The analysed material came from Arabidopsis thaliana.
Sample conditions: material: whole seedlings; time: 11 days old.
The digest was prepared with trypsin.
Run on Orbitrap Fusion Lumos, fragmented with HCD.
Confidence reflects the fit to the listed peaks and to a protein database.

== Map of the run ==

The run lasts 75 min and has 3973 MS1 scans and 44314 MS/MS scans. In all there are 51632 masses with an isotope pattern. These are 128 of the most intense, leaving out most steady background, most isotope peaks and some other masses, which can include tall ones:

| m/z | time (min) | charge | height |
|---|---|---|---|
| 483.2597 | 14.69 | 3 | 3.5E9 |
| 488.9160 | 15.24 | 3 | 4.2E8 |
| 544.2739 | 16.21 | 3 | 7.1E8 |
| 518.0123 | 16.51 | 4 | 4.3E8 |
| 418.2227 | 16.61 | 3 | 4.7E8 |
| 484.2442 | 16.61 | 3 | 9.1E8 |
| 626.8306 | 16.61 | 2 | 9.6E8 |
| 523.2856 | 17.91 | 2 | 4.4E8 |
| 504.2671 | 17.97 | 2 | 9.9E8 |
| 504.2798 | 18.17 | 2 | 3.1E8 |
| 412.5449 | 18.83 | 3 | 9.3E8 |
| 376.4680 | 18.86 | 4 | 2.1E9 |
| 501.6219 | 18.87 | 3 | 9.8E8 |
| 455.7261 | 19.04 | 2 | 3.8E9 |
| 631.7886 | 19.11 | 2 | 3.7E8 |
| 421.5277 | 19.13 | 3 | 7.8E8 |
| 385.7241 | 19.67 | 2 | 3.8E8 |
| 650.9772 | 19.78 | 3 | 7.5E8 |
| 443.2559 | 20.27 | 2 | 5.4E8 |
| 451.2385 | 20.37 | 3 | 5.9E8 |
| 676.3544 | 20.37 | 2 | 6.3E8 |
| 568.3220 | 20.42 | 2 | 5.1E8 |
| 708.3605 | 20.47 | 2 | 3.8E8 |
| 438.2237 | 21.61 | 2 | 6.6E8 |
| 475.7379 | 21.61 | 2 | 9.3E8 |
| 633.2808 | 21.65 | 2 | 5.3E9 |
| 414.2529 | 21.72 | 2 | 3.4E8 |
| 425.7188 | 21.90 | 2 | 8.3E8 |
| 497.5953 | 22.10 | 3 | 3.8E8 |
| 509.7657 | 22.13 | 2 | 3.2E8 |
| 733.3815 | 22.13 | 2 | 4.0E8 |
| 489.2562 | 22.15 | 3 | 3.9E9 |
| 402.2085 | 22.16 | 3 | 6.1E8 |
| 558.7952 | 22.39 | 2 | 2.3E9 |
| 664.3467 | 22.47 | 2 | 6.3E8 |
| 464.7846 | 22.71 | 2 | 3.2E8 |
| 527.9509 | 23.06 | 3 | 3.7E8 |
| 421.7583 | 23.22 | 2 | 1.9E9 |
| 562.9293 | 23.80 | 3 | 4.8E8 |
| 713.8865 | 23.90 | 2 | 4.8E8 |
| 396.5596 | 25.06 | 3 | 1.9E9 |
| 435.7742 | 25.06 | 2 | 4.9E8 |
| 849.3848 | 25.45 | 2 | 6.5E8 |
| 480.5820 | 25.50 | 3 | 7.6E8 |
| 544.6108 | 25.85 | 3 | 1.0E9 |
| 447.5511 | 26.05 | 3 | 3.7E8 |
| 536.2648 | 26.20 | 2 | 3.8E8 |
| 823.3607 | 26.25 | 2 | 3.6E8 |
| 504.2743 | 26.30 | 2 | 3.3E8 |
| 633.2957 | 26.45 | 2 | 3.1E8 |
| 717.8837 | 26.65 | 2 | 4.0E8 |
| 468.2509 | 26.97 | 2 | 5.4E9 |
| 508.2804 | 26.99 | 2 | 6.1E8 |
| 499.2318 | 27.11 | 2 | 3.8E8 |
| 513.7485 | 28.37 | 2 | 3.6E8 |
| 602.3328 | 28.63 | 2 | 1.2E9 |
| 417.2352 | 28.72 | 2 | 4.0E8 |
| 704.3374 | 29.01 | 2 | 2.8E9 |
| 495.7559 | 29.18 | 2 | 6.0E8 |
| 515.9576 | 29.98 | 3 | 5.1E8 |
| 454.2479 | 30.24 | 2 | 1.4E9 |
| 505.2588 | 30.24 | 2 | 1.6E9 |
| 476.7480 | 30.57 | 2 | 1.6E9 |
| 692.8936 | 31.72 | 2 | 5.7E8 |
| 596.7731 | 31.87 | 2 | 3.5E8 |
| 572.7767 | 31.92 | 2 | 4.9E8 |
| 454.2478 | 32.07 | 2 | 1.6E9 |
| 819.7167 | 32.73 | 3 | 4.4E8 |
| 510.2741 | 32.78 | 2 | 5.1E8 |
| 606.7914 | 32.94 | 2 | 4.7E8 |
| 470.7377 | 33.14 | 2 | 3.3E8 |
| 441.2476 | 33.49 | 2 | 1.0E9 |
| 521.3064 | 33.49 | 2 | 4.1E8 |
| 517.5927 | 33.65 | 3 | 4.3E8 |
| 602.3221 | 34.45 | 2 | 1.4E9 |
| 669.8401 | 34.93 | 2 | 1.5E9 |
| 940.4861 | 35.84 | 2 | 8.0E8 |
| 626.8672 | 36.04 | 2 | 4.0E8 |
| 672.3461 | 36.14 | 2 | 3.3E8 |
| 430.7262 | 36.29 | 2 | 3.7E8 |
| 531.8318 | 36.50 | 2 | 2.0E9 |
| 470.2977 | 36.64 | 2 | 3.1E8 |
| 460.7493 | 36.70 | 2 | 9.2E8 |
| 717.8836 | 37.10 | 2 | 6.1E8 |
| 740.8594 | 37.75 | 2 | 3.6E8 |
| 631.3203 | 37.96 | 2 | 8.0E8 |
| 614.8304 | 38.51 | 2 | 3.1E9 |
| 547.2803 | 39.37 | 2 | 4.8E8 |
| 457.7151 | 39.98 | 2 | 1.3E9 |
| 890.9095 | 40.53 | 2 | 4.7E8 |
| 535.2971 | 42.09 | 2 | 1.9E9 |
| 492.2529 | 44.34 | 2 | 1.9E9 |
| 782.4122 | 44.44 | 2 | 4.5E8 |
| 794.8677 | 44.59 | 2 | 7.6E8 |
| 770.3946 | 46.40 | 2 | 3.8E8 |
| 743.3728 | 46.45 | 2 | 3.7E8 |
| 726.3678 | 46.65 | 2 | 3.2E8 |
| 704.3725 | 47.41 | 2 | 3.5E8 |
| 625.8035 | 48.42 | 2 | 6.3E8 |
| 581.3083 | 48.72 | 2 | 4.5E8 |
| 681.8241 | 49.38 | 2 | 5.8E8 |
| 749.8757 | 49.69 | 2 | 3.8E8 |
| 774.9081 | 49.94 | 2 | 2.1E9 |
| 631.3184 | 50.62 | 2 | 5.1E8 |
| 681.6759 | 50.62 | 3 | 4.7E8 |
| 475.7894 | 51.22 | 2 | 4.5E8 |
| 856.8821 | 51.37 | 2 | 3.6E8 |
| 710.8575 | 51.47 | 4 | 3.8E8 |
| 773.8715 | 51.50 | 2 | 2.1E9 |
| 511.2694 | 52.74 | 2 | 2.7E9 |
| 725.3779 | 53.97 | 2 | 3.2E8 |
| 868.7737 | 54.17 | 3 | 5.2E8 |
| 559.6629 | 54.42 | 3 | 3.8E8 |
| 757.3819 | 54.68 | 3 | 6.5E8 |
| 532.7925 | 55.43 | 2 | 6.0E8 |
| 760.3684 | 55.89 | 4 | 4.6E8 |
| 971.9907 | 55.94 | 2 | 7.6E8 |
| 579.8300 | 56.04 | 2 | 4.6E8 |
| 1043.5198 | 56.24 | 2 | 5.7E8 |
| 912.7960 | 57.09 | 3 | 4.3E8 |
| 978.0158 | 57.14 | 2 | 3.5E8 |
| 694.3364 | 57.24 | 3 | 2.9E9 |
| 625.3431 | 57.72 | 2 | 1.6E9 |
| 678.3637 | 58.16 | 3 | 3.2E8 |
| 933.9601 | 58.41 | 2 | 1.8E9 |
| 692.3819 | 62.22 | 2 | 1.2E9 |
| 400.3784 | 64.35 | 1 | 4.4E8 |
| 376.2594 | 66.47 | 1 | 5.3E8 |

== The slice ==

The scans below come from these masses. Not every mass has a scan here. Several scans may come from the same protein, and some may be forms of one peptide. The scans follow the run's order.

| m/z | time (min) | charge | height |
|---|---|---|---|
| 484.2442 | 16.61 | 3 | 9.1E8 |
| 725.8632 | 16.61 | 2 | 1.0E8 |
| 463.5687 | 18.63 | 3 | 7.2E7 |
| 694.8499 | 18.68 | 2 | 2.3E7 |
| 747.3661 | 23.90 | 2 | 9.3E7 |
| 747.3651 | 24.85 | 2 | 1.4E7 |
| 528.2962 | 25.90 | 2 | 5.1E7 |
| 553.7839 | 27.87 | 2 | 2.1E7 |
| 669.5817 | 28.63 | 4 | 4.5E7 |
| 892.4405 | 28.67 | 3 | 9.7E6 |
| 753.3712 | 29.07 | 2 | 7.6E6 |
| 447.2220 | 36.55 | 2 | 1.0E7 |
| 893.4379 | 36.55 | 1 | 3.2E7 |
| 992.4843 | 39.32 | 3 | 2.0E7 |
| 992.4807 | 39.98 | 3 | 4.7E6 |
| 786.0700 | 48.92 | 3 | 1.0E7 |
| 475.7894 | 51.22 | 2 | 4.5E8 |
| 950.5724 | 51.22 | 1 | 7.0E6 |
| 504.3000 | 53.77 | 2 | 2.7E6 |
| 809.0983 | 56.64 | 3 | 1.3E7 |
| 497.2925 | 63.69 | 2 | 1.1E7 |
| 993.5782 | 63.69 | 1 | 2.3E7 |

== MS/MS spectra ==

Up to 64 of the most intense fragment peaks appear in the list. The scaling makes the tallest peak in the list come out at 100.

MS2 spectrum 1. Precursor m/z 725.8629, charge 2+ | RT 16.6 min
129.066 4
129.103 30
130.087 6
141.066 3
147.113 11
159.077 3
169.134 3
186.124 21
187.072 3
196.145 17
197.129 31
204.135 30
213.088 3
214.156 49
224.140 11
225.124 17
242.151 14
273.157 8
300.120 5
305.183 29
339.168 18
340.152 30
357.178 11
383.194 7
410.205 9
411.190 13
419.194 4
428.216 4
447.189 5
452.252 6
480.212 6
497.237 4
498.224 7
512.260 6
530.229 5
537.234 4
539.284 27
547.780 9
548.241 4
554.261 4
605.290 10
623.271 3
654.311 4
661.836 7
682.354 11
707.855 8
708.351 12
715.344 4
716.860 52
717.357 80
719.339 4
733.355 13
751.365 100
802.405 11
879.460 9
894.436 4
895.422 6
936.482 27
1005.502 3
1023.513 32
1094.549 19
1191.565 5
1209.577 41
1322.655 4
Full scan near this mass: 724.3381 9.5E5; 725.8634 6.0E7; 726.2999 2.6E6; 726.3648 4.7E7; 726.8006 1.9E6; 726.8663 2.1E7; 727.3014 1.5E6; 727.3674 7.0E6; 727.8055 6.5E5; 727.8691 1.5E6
Plausible peptides:
1) QLDASGKPDSFTGK - 99%
Peak annotations: {"751.365": "y(7)", "717.357": "parent-NH3²⁺", "716.860": "parent-H2O²⁺", "214.156": "a(2)", "1209.577": "y(12)", "1023.513": "y(10)", "204.135": "y(2)", "340.152": "b(3)-NH3", "129.103": "y(1)-H2O", "305.183": "y(3)", "936.482": "y(9)", "539.284": "y(5)", "186.124": "y(2)-H2O", "1094.549": "y(11)", "339.168": "b(3)-H2O", "225.124": "b(2)-NH3", "242.151": "b(2)", "411.190": "b(4)-NH3", "733.355": "y(7)-H2O", "147.113": "y(1)", "357.178": "b(3)", "224.140": "b(2)-H2O", "682.354": "b(7)-H2O", "605.290": "y(12)²⁺", "547.780": "y(11)²⁺", "410.205": "b(4)-H2O", "879.460": "y(8)", "273.157": "int(SGK)", "498.224": "b(5)-NH3", "661.836": "y(13)²⁺", "895.422": "b(9)-NH3", "452.252": "y(4)", "512.260": "y(10)²⁺", "130.087": "y(1)-NH3", "300.120": "int(PDS)", "447.189": "int(PDSF)", "1191.565": "y(12)-H2O", "497.237": "b(5)-H2O", "894.436": "b(9)-H2O", "654.311": "y(6)", "428.216": "b(4)", "548.241": "int(PDSFT)", "1322.655": "y(13)", "554.261": "b(6)-H2O", "159.077": "int(AS)", "1005.502": "y(10)-H2O", "187.072": "int(DA)", "213.088": "int(PD)", "141.066": "int(AS-H2O)"}

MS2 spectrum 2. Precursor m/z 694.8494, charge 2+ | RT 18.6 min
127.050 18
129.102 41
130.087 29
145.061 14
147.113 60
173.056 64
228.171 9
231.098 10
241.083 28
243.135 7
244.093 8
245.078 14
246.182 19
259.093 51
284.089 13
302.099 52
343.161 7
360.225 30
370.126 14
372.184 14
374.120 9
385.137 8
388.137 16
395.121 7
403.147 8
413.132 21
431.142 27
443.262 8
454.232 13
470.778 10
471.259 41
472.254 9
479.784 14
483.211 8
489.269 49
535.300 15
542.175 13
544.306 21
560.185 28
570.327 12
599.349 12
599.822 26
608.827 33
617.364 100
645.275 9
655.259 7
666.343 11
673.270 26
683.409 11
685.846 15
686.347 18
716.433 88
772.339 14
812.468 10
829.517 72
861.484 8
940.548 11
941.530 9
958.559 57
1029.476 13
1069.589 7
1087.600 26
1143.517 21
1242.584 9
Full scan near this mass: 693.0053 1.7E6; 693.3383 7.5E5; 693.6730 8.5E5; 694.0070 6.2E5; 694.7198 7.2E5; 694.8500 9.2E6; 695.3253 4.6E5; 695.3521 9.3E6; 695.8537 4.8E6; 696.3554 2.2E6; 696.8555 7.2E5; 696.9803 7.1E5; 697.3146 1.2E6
Plausible peptides:
1) GDEEELVKENVK - 99%
Peak annotations: {"617.364": "y(5)", "716.433": "y(6)", "829.517": "y(7)", "173.056": "b(2)", "147.113": "y(1)", "958.559": "y(8)", "302.099": "b(3)", "259.093": "int(EE)", "489.269": "y(4)", "471.259": "y(4)-H2O", "129.102": "y(1)-H2O", "608.827": "y(10)²⁺", "360.225": "y(3)", "130.087": "y(1)-NH3", "241.083": "int(EE-H2O)", "560.185": "b(5)", "431.142": "b(4)", "1087.600": "y(9)", "673.270": "b(6)", "599.822": "y(10)-H2O²⁺", "1143.517": "b(10)", "544.306": "y(9)²⁺", "413.132": "b(4)-H2O", "246.182": "y(2)", "686.347": "parent-H2O²⁺ iso1", "388.137": "int(EEE)", "535.300": "y(9)-H2O²⁺", "685.846": "parent-H2O²⁺", "370.126": "int(EEE-H2O)", "479.784": "y(8)²⁺", "145.061": "a(2)", "245.078": "int(DE)", "772.339": "b(7)", "1029.476": "b(9)", "542.175": "b(5)-H2O", "284.089": "b(3)-H2O", "599.349": "y(5)-H2O", "666.343": "y(11)²⁺", "940.548": "y(8)-H2O", "470.778": "y(8)-H2O²⁺", "231.098": "int(EE-CO)", "1242.584": "b(11)", "941.530": "y(8)-NH3", "645.275": "a(6)", "374.120": "int(DEE)", "228.171": "y(2)-H2O", "244.093": "int(EN)", "403.147": "a(4)", "343.161": "int(ENV)", "1069.589": "y(9)-H2O", "655.259": "b(6)-H2O", "243.135": "int(EL)"}

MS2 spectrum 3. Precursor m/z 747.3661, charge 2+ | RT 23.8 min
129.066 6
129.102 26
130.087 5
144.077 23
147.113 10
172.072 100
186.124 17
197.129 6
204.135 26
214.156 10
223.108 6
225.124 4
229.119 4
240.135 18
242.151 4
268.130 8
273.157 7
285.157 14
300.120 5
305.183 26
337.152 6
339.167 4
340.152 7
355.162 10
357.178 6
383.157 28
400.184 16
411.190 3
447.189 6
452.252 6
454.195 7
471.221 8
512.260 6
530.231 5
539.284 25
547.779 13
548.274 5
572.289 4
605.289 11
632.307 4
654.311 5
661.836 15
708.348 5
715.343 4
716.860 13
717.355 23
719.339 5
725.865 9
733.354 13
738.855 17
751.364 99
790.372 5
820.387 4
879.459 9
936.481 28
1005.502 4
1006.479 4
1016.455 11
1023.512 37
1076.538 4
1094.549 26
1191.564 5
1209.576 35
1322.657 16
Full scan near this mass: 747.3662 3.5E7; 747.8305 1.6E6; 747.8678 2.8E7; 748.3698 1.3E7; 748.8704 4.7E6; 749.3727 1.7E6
Relative to scan 1, the neutral mass is about 43.01 Da heavier. Shared peaks include that scan's y(10), y(10)²⁺, y(11), y(11)²⁺, y(12), y(12)²⁺, y(13) and y(13)²⁺. Moved by the same mass: scan 1's b(2) to 285.157, b(3) to 400.184, b(4) to 471.221.
Plausible peptides:
1) (+43.01)-QLDASGKPDSFTGK - 80%
Peak annotations: {"172.072": "b(1)", "751.364": "y(7)", "1023.512": "y(10)", "1209.576": "y(12)", "383.157": "b(3)-NH3", "936.481": "y(9)", "204.135": "y(2)", "129.102": "y(1)-H2O", "305.183": "y(3)", "1094.549": "y(11)", "539.284": "y(5)", "144.077": "a(1)", "738.855": "parent-NH3²⁺", "186.124": "y(2)-H2O", "1322.657": "y(13)", "400.184": "b(3)", "661.836": "y(13)²⁺", "285.157": "b(2)", "547.779": "y(11)²⁺", "733.354": "y(7)-H2O", "605.289": "y(12)²⁺", "147.113": "y(1)", "879.459": "y(8)", "268.130": "b(2)-NH3", "471.221": "b(4)", "454.195": "b(4)-NH3", "273.157": "int(SGK)", "452.252": "y(4)", "447.189": "int(PDSF)", "512.260": "y(10)²⁺", "300.120": "int(PDS)", "1191.564": "y(12)-H2O", "130.087": "y(1)-NH3", "654.311": "y(6)", "1005.502": "y(10)-H2O", "229.119": "int(LD)", "1076.538": "y(11)-H2O", "1006.479": "y(10)-NH3"}

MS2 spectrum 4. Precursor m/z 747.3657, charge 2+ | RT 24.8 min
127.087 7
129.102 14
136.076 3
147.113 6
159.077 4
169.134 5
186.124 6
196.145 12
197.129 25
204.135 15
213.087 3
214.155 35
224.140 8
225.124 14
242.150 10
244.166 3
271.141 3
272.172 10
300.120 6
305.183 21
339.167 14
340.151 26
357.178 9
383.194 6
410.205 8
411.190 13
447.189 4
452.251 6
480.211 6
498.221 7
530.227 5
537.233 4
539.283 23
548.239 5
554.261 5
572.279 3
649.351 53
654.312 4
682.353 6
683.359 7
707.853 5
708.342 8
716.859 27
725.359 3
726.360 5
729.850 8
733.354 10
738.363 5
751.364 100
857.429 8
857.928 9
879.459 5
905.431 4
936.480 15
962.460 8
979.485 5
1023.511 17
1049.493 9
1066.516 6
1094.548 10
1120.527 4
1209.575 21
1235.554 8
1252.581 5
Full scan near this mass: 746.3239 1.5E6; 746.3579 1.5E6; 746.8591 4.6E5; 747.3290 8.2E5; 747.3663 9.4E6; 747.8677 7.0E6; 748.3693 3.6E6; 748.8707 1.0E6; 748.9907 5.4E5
Against scan 1, the neutral mass is about 43.01 Da heavier. Shared peaks include that scan's b(3), y(1), y(2), y(3), y(4), y(5), y(6) and y(7). Moved by the same mass: scan 1's y(9) to 979.485, y(10) to 1066.516, y(12) to 1252.581.
Plausible peptides:
1) QLDASGK(+43.01)PDSFTGK - 90%
Peak annotations: {"751.364": "y(7)", "214.155": "a(2)", "340.151": "b(3)-NH3", "539.283": "y(5)", "305.183": "y(3)", "204.135": "y(2)", "129.102": "y(1)-H2O", "225.124": "b(2)-NH3", "339.167": "b(3)-H2O", "411.190": "b(4)-NH3", "242.150": "b(2)", "733.354": "y(7)-H2O", "1049.493": "y(10)-NH3", "357.178": "b(3)", "224.140": "b(2)-H2O", "962.460": "y(9)-NH3", "1235.554": "y(12)-NH3", "410.205": "b(4)-H2O", "498.221": "b(5)-NH3", "452.251": "y(4)", "147.113": "y(1)", "300.120": "int(PDS)", "186.124": "y(2)-H2O", "1066.516": "y(10)", "979.485": "y(9)", "1252.581": "y(12)", "738.363": "parent-H2O²⁺", "554.261": "b(6)-H2O", "548.239": "int(PDSFT)", "905.431": "y(8)-NH3", "1120.527": "y(11)-NH3", "654.312": "y(6)", "159.077": "int(AS)", "447.189": "int(PDSF)", "725.359": "b(7)-H2O", "213.087": "int(PD)"}

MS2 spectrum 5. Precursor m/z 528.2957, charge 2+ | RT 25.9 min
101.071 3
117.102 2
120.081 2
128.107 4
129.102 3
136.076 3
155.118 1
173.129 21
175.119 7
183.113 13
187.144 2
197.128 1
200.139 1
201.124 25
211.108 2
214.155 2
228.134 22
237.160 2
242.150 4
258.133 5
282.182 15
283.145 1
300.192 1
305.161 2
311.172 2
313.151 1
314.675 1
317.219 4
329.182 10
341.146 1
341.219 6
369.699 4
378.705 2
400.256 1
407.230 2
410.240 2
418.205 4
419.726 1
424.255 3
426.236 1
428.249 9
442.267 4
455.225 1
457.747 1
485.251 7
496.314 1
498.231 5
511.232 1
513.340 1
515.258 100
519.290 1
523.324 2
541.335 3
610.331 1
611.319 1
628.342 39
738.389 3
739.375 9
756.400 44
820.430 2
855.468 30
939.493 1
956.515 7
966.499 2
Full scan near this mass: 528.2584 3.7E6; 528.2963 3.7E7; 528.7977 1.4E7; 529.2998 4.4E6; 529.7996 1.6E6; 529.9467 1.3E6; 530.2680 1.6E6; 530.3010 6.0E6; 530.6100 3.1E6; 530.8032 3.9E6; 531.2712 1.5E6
Plausible peptides:
1) VTVQLPGGER - 99%
Peak annotations: {"515.258": "y(5)", "756.400": "y(7)", "628.342": "y(6)", "855.468": "y(8)", "201.124": "b(2)", "228.134": "int(VQ)", "173.129": "a(2)", "282.182": "b(3)-H2O", "183.113": "b(2)-H2O", "329.182": "int(TVQ)", "428.249": "b(4)", "739.375": "y(7)-NH3", "956.515": "y(9)", "175.119": "y(1)", "341.219": "int(VQL)", "258.133": "y(5)²⁺", "498.231": "y(5)-NH3", "442.267": "int(TVQL)", "242.150": "int(QL)", "418.205": "y(4)", "369.699": "y(7)-H2O²⁺", "101.071": "imm Q", "738.389": "y(7)-H2O", "541.335": "b(5)", "214.155": "int(QL-CO)", "523.324": "b(5)-H2O", "378.705": "y(7)²⁺", "410.240": "b(4)-H2O", "311.172": "int(TVQ-H2O)", "519.290": "parent-H2O²⁺", "513.340": "a(5)", "314.675": "y(6)²⁺", "300.192": "b(3)", "341.146": "int(PGGE)", "610.331": "y(6)-H2O", "939.493": "y(9)-NH3", "611.319": "y(6)-NH3", "200.139": "int(VQ-CO)", "400.256": "a(4)", "419.726": "y(8)-NH3²⁺"}

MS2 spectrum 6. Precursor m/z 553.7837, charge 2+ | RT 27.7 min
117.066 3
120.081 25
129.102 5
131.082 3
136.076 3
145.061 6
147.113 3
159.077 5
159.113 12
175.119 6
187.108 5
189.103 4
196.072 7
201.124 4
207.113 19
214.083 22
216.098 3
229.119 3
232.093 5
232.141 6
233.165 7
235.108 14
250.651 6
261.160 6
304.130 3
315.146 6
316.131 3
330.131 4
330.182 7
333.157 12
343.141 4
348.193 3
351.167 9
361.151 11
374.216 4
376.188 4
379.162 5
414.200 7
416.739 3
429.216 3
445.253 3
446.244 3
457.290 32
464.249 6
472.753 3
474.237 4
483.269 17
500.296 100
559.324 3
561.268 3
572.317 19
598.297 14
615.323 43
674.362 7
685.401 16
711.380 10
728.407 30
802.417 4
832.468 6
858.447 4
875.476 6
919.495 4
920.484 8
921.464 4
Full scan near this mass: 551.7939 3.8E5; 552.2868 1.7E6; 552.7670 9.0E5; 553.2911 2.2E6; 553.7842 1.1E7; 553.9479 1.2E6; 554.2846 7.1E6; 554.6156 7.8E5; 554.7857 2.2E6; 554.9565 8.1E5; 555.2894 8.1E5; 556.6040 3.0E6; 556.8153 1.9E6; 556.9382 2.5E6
Plausible peptides:
1) GSSFLDPK(+43.01)GR - 90%
Peak annotations: {"500.296": "y(4)", "615.323": "y(5)", "728.407": "y(6)", "120.081": "imm F", "214.083": "b(3)-H2O", "207.113": "int(SF-CO)", "483.269": "y(4)-NH3", "235.108": "int(SF)", "598.297": "y(5)-NH3", "361.151": "b(4)-H2O", "711.380": "y(6)-NH3", "351.167": "a(4)", "233.165": "int(FL-CO)", "330.182": "int(SFL-H2O)", "875.476": "y(7)", "232.141": "y(2)", "175.119": "y(1)", "145.061": "b(2)", "261.160": "int(FL)", "232.093": "b(3)", "379.162": "b(4)", "201.124": "int(LD-CO)", "858.447": "y(7)-NH3", "376.188": "int(FLD)", "474.237": "b(5)-H2O", "117.066": "a(2)", "229.119": "int(LD)", "348.193": "int(SFL)", "472.753": "y(8)-H2O²⁺", "429.216": "b(8)-H2O²⁺"}

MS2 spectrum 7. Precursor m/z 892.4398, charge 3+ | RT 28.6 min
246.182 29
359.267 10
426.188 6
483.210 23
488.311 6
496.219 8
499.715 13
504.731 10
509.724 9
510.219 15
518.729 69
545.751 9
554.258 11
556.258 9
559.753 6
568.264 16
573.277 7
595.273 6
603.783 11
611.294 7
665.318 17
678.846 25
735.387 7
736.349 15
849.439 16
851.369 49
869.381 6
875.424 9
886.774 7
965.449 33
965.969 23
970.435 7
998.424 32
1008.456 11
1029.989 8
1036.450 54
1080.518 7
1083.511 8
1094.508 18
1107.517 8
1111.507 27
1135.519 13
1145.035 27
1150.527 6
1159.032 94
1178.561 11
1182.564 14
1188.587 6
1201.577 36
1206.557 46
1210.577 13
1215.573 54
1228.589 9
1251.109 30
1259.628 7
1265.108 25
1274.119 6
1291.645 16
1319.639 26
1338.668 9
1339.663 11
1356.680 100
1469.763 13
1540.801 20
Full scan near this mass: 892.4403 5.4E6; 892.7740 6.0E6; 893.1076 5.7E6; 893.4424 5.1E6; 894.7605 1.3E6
Plausible peptides:
1) GRGGSTGYDNAVALPAGGRGDEEELVK - 99%
Peak annotations: {"1356.680": "y(13)", "1159.032": "b(24)²⁺", "518.729": "b(11)²⁺", "1036.450": "b(11)", "1215.573": "b(25)²⁺", "851.369": "b(9)", "1206.557": "b(13)", "246.182": "y(2)", "1319.639": "b(14)", "678.846": "y(13)²⁺", "1265.108": "b(26)²⁺", "483.210": "b(10)²⁺", "1540.801": "y(15)", "1094.508": "b(23)²⁺", "1291.645": "a(14)", "568.264": "b(12)²⁺", "510.219": "b(11)-NH3²⁺", "1135.519": "b(12)", "1469.763": "y(14)", "1339.663": "y(13)-NH3", "603.783": "b(13)²⁺", "1178.561": "a(13)", "1008.456": "a(11)", "359.267": "y(3)", "1338.668": "y(13)-H2O", "509.724": "b(11)-H2O²⁺", "1029.989": "b(22)²⁺", "1107.517": "a(12)", "573.277": "b(7)", "1259.628": "y(12)", "735.387": "y(14)²⁺", "886.774": "parent-NH3³⁺", "559.753": "b(12)-NH3²⁺", "1188.587": "y(11)", "1150.527": "b(24)-NH3²⁺", "488.311": "y(4)", "426.188": "b(9)²⁺", "595.273": "b(13)-NH3²⁺"}

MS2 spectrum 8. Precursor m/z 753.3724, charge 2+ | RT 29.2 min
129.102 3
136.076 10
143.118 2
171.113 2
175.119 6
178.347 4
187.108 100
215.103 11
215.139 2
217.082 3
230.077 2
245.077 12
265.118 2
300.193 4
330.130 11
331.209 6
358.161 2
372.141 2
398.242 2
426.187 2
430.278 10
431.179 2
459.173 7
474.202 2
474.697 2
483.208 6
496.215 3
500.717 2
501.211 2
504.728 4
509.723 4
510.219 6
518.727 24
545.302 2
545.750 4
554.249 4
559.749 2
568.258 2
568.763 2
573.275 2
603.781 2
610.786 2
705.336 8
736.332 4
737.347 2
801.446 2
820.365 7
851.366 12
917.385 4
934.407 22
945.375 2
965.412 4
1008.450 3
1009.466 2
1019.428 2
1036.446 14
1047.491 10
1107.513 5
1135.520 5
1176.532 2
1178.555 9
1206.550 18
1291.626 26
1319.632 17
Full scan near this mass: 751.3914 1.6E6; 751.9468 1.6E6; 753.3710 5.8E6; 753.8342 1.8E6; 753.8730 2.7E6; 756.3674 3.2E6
Against scan 7, this peptide measures about 1169.57 Da lighter. Shared peaks include scan 7's b(10)²⁺, b(11), b(11)²⁺, b(12), b(12)²⁺, b(13), b(13)²⁺ and b(14). Shifted by that mass: that scan's y(13) to 187.108 (y(2) here), y(14) to 300.193 (y(3) here).
Plausible peptides:
1) GRGGSTGYDNAVALPA - 99%
Peak annotations: {"187.108": "y(2)", "518.727": "b(11)²⁺", "1206.550": "b(13)", "1319.632": "b(14)", "1036.446": "b(11)", "851.366": "b(9)", "136.076": "imm Y", "1178.555": "a(13)", "483.208": "b(10)²⁺", "510.219": "b(11)-NH3²⁺", "1135.520": "b(12)", "1107.513": "a(12)", "300.193": "y(3)", "965.412": "b(10)", "736.332": "b(8)", "509.723": "b(11)-H2O²⁺", "1008.450": "a(11)", "171.113": "int(AV)", "474.697": "b(10)-NH3²⁺", "573.275": "b(7)", "1019.428": "b(11)-NH3", "230.077": "int(DN)", "568.763": "b(12)²⁺ iso1", "426.187": "b(9)²⁺", "143.118": "int(AV-CO)", "474.202": "b(10)-H2O²⁺", "559.749": "b(12)-NH3²⁺", "568.258": "b(12)²⁺", "603.781": "b(13)²⁺"}

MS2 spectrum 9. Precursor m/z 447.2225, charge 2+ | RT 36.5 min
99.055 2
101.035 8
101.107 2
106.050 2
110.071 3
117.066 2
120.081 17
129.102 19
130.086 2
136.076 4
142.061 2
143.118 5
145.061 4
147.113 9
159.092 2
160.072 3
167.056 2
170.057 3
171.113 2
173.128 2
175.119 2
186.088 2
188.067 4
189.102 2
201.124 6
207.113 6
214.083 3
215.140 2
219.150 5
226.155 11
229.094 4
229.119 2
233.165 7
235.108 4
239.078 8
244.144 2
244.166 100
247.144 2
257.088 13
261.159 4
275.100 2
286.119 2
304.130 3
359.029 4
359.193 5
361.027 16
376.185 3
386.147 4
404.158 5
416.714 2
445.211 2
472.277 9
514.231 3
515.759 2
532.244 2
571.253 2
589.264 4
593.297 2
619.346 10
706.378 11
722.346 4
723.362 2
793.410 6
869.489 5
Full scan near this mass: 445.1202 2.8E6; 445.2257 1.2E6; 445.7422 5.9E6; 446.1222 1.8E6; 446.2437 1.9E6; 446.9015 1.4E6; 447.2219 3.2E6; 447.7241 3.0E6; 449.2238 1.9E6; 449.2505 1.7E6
Plausible peptides:
1) (+43.01)-GSSFLDPK - 90%
Peak annotations: {"244.166": "y(2)", "129.102": "y(1)-H2O", "120.081": "imm F", "257.088": "b(3)-H2O", "226.155": "y(2)-H2O", "706.378": "y(6)", "619.346": "y(5)", "147.113": "y(1)", "472.277": "y(4)", "101.035": "b(1)", "233.165": "int(FL-CO)", "207.113": "int(SF-CO)", "201.124": "int(LD-CO)", "793.410": "y(7)", "359.193": "y(3)", "404.158": "b(4)-H2O", "188.067": "b(2)", "235.108": "int(SF)", "261.159": "int(FL)", "170.057": "b(2)-H2O", "160.072": "a(2)", "376.185": "int(FLD)", "275.100": "b(3)", "130.086": "y(1)-NH3", "229.119": "int(LD)", "101.107": "imm K"}

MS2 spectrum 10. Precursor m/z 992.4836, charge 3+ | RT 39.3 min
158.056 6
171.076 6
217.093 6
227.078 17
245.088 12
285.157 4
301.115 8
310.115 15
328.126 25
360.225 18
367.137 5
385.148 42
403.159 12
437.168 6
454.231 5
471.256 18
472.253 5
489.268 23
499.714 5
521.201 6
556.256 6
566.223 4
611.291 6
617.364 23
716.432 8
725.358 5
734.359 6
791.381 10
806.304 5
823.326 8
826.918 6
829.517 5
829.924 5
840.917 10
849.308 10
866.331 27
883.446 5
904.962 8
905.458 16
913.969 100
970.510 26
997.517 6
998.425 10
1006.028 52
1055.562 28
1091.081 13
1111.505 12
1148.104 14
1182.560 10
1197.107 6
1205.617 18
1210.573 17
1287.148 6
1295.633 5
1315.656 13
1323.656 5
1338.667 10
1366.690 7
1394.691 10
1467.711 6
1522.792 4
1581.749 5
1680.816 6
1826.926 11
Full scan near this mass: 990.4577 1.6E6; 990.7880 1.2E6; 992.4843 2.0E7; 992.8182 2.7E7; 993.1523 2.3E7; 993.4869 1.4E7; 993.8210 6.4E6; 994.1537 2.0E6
Against scan 2, the neutral mass is about 1586.74 Da heavier. Recurring here: that scan's y(3), y(4), y(5), y(6) and y(7).
Plausible peptides:
1) (+43.01)-GGSTGYDNAVALPAGGRGDEEELVKENVK - 85%
Peak annotations: {"913.969": "y(17)²⁺", "1006.028": "y(19)²⁺", "385.148": "b(5)-H2O", "1055.562": "y(20)²⁺", "866.331": "b(9)", "970.510": "y(18)²⁺", "328.126": "b(4)-H2O", "617.364": "y(5)", "489.268": "y(4)", "1205.617": "y(23)²⁺", "471.256": "y(4)-H2O", "360.225": "y(3)", "227.078": "b(3)-H2O", "905.458": "y(17)-NH3²⁺", "1148.104": "y(22)²⁺", "1091.081": "y(21)²⁺", "1315.656": "y(25)²⁺", "403.159": "b(5)", "245.088": "b(3)", "1826.926": "y(17)", "849.308": "b(9)-NH3", "904.962": "y(17)-H2O²⁺", "301.115": "int(DNA)", "716.432": "y(6)", "217.093": "a(3)", "1197.107": "y(23)-NH3²⁺", "158.056": "b(2)", "997.517": "y(19)-NH3²⁺", "437.168": "int(TGYD)", "1287.148": "y(24)²⁺", "829.924": "y(15)²⁺", "829.517": "y(7)", "285.157": "int(NAV)", "566.223": "b(6)"}

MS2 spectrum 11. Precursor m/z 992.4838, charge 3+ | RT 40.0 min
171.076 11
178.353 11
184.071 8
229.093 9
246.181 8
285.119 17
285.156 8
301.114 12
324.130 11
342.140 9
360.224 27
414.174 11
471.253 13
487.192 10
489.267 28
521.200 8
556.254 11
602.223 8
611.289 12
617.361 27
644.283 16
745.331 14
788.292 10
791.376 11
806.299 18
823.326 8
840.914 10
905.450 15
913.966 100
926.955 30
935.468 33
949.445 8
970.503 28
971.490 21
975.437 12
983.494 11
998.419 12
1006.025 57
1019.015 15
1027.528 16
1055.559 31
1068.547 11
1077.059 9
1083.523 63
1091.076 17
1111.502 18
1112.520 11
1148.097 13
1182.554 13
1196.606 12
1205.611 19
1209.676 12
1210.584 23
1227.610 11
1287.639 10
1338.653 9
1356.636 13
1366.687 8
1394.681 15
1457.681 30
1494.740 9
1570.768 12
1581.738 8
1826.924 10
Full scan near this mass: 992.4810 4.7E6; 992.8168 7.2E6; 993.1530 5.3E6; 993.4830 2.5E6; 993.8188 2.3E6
Plausible peptides: not identified

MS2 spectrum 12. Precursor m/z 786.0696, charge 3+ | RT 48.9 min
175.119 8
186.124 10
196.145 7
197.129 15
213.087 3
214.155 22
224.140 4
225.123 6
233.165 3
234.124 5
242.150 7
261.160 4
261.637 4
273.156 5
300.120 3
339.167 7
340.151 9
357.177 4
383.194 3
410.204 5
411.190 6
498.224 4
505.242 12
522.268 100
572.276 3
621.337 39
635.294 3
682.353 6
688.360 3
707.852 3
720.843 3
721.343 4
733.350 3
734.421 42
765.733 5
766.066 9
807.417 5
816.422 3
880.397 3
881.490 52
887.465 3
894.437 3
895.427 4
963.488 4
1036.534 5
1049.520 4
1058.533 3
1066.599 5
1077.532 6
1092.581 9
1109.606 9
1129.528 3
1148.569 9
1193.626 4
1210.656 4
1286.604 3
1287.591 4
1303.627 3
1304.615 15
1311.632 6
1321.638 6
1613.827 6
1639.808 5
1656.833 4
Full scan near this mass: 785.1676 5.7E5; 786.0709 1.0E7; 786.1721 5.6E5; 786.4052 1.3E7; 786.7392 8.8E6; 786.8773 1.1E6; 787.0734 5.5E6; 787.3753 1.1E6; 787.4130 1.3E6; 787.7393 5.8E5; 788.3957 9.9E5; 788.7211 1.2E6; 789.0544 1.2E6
Compared with scan 1, the neutral mass is about 905.48 Da heavier. Shared peaks include that scan's b(2) and b(3). Shifted by that mass: that scan's y(2) to 1109.606 (y(9) here), y(3) to 1210.656 (y(10) here), y(7) to 1656.833 (y(14) here).
Plausible peptides:
1) QLDASGKPDSFTGK(+43.01)FLVPSYR - 90%
Peak annotations: {"522.268": "y(4)", "881.490": "y(7)", "734.421": "y(6)", "621.337": "y(5)", "214.155": "a(2)", "197.129": "int(VP)", "1304.615": "b(13)", "505.242": "y(4)-NH3", "186.124": "int(GK)", "340.151": "b(3)-NH3", "1109.606": "y(9)", "1092.581": "y(9)-NH3", "175.119": "y(1)", "339.167": "b(3)-H2O", "242.150": "b(2)", "682.353": "b(7)-H2O", "411.190": "b(4)-NH3", "225.123": "b(2)-NH3", "1639.808": "y(14)-NH3", "273.156": "int(SGK)", "410.204": "b(4)-H2O", "224.140": "b(2)-H2O", "1656.833": "y(14)", "1193.626": "y(10)-NH3", "498.224": "b(5)-NH3", "261.160": "int(FL)", "1210.656": "y(10)", "357.177": "b(3)", "261.637": "y(4)²⁺", "1287.591": "b(13)-NH3", "1049.520": "y(19)-NH3²⁺", "233.165": "int(FL-CO)", "300.120": "int(PDS)", "1286.604": "b(13)-H2O", "213.087": "int(PD)", "894.437": "b(9)-H2O"}

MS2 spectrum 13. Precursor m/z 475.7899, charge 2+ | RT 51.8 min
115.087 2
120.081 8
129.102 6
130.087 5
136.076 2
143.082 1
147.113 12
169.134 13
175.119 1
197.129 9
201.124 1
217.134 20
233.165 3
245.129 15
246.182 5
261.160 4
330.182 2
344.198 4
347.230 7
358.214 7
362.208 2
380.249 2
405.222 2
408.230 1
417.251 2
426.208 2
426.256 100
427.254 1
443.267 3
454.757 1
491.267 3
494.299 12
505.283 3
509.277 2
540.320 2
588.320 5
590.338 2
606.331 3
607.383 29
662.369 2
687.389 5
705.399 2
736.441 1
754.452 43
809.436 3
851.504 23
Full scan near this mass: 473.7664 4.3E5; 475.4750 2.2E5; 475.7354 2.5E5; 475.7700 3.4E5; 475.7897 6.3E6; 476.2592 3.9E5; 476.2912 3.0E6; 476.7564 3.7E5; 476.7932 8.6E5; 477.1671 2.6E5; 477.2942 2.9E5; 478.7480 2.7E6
Plausible peptides:
1) VPFLFTVK - 99%
Peak annotations: {"426.256": "y(7)²⁺", "754.452": "y(6)", "607.383": "y(5)", "851.504": "y(7)", "217.134": "int(PF-CO)", "245.129": "int(PF)", "169.134": "a(2)", "494.299": "y(4)", "147.113": "y(1)", "197.129": "b(2)", "120.081": "imm F", "347.230": "y(3)", "358.214": "int(PFL)", "129.102": "y(1)-H2O", "246.182": "y(2)", "130.087": "y(1)-NH3", "687.389": "b(6)-H2O", "261.160": "int(FL)", "344.198": "b(3)", "606.331": "int(PFLFT)", "505.283": "int(PFLF)", "233.165": "int(FL-CO)", "417.251": "y(7)-H2O²⁺", "362.208": "int(LFT)", "509.277": "int(FLFT)", "705.399": "b(6)", "736.441": "y(6)-H2O", "408.230": "int(FLF)", "201.124": "int(TV)"}

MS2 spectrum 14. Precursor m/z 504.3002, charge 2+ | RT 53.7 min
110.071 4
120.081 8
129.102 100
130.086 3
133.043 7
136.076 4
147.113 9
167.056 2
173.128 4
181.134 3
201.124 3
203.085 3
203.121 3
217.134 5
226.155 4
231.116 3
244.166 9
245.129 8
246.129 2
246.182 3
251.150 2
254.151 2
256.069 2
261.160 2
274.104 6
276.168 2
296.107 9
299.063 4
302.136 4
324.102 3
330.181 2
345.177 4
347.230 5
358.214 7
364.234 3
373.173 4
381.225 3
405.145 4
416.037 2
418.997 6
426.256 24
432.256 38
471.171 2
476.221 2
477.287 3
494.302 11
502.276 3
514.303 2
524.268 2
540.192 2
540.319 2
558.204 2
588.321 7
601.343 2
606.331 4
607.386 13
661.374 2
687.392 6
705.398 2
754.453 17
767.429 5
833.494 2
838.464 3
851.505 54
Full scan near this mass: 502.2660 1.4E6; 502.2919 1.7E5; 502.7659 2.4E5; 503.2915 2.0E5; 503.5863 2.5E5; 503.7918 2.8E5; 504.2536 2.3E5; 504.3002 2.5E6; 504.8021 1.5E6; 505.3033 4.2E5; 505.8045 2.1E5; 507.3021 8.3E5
Against scan 13, this peptide measures about 57.02 Da heavier. The peaks in common include scan 13's y(1), y(2), y(3), y(4), y(5), y(6), y(7) and y(7)²⁺. Shifted by that mass: that scan's b(2) to 254.151.
Plausible peptides:
1) (+57.02)-VPFLFTVK - 90%
Peak annotations: {"129.102": "a(1)", "851.505": "y(7)", "426.256": "y(7)²⁺", "754.453": "y(6)", "607.386": "y(5)", "494.302": "y(4)", "147.113": "y(1)", "120.081": "imm F", "245.129": "int(PF)", "358.214": "int(PFL)", "217.134": "int(PF-CO)", "347.230": "y(3)", "606.331": "int(PFLFT)", "226.155": "a(2)", "173.128": "int(TV-CO)", "130.086": "y(1)-NH3", "246.182": "y(2)", "201.124": "int(TV)", "705.398": "int(PFLFTV)", "254.151": "b(2)", "833.494": "y(7)-H2O", "261.160": "int(FL)", "514.303": "b(4)", "661.374": "b(5)"}

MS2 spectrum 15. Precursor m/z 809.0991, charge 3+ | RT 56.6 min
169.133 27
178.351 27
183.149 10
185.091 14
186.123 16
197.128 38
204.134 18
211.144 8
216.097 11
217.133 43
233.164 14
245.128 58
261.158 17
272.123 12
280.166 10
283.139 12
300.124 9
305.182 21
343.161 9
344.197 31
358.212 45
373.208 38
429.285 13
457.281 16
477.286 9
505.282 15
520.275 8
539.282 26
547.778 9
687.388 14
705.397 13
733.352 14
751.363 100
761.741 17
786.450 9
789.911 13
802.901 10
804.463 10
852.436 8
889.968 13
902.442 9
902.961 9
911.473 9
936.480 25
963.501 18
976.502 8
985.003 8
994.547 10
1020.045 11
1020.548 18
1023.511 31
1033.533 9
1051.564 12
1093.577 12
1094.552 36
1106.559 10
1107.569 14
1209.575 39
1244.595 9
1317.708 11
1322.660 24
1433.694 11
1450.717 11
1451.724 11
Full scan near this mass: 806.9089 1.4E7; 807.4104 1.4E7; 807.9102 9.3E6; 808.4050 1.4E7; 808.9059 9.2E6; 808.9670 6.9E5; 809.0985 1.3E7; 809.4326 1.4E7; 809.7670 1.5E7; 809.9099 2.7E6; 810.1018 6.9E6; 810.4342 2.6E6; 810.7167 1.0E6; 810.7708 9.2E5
Compared with scan 4, this peptide measures about 931.56 Da heavier. Recurring here: scan 4's y(2), y(3), y(5) and y(7).
Plausible peptides:
1) VPFLFTVK(+43.01)QLDASGKPDSFTGK - 90%
Peak annotations: {"751.363": "y(7)", "245.128": "int(PF)", "358.212": "int(PFL)", "217.133": "int(PF-CO)", "1209.575": "y(12)", "197.128": "b(2)", "1094.552": "y(11)", "1023.511": "y(10)", "344.197": "b(3)", "169.133": "a(2)", "539.282": "y(5)", "936.480": "y(9)", "1322.660": "y(13)", "305.182": "y(3)", "204.134": "y(2)", "261.158": "int(FL)", "457.281": "b(4)", "186.123": "y(2)-H2O", "505.282": "int(PFLF)", "733.352": "y(7)-H2O", "687.388": "b(6)-H2O", "233.164": "int(FL-CO)", "705.397": "b(6)", "429.285": "a(4)", "1451.724": "y(14) iso1", "1433.694": "y(14)-NH3", "1450.717": "y(14)", "216.097": "int(ASG)", "804.463": "b(7)", "802.901": "y(15)-NH3²⁺", "1106.559": "y(20)-NH3²⁺", "547.778": "y(11)²⁺", "786.450": "b(7)-H2O", "911.473": "y(17)²⁺", "902.961": "y(17)-NH3²⁺", "985.003": "y(18)²⁺", "852.436": "y(16)-NH3²⁺"}

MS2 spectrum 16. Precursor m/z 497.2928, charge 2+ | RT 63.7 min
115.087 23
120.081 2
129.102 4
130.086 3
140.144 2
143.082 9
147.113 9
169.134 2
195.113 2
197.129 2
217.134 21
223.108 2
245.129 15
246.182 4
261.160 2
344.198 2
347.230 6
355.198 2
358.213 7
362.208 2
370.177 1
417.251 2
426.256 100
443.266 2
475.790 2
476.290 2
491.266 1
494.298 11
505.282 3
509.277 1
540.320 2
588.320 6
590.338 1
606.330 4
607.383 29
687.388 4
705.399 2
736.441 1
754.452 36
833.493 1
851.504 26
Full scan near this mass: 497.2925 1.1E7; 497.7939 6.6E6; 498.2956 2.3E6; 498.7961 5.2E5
Compared with scan 14, this peptide measures about 14.01 Da lighter. The peaks in common include that scan's y(1), y(2), y(3), y(4), y(5), y(6), y(7) and y(7)²⁺.
Plausible peptides:
1) (+43.01)-VPFLFTVK - 85%
Peak annotations: {"426.256": "y(7)²⁺", "754.452": "y(6)", "607.383": "y(5)", "851.504": "y(7)", "115.087": "a(1)", "217.134": "int(PF-CO)", "245.129": "int(PF)", "494.298": "y(4)", "143.082": "b(1)", "147.113": "y(1)", "358.213": "int(PFL)", "347.230": "y(3)", "129.102": "y(1)-H2O", "606.330": "int(PFLFT)", "246.182": "y(2)", "130.086": "y(1)-NH3", "505.282": "int(PFLF)", "476.290": "y(4)-H2O", "417.251": "y(7)-H2O²⁺", "362.208": "int(LFT)", "344.198": "int(LFT-H2O)", "120.081": "imm F", "705.399": "int(PFLFTV)", "261.160": "int(FL)", "736.441": "y(6)-H2O", "509.277": "int(FLFT)", "833.493": "y(7)-H2O"}

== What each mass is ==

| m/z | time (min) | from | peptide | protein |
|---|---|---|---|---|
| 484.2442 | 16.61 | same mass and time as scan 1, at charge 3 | QLDASGKPDSFTGK | PSBO1 |
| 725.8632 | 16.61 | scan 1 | QLDASGKPDSFTGK | PSBO1 |
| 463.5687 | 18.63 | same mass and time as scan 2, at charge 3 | GDEEELVKENVK | PSBO1 |
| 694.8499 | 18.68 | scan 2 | GDEEELVKENVK | PSBO1 |
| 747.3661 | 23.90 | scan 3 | (+43.01)-QLDASGKPDSFTGK (uncertain) | PSBO1, if the peptide is right |
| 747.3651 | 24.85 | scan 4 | QLDASGK(+43.01)PDSFTGK | PSBO1 |
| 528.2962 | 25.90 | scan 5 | VTVQLPGGER | PSBO1 (or a close relative) |
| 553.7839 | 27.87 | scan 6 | GSSFLDPK(+43.01)GR | PSBO1 (or a close relative) |
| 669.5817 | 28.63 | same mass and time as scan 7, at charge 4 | GRGGSTGYDNAVALPAGGRGDEEELVK | PSBO1 |
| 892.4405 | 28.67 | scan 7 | GRGGSTGYDNAVALPAGGRGDEEELVK | PSBO1 |
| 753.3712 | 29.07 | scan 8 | GRGGSTGYDNAVALPA | PSBO1 (or a close relative) |
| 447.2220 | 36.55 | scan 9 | (+43.01)-GSSFLDPK | PSBO1 (or a close relative) |
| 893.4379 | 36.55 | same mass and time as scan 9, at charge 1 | (+43.01)-GSSFLDPK | PSBO1 (or a close relative) |
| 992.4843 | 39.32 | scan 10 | (+43.01)-GGSTGYDNAVALPAGGRGDEEELVKENVK | PSBO1 |
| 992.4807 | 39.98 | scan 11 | no label | - |
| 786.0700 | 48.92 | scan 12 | QLDASGKPDSFTGK(+43.01)FLVPSYR | PSBO1 |
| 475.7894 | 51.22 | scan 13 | VPFLFTVK | PSBO1 (or a close relative) |
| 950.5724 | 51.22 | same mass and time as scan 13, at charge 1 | VPFLFTVK | PSBO1 (or a close relative) |
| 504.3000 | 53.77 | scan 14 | (+57.02)-VPFLFTVK | PSBO1 (or a close relative) |
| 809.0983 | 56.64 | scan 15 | VPFLFTVK(+43.01)QLDASGKPDSFTGK | PSBO1 |
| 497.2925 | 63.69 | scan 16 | (+43.01)-VPFLFTVK | PSBO1 (or a close relative) |
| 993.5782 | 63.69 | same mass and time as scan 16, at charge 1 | (+43.01)-VPFLFTVK | PSBO1 (or a close relative) |

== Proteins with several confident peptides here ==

- Scans 1, 2, 4, 5, 6, 7, 8, 9, 10, 12, 13, 14, 15 and 16: 11 peptides of Oxygen-evolving enhancer protein 1-1, chloroplastic (PSBO1, P23321). These scans cover residues 199-276 of its 332 residues. 5 of the peptides could also come from a close relative. Scan 3 may belong here too.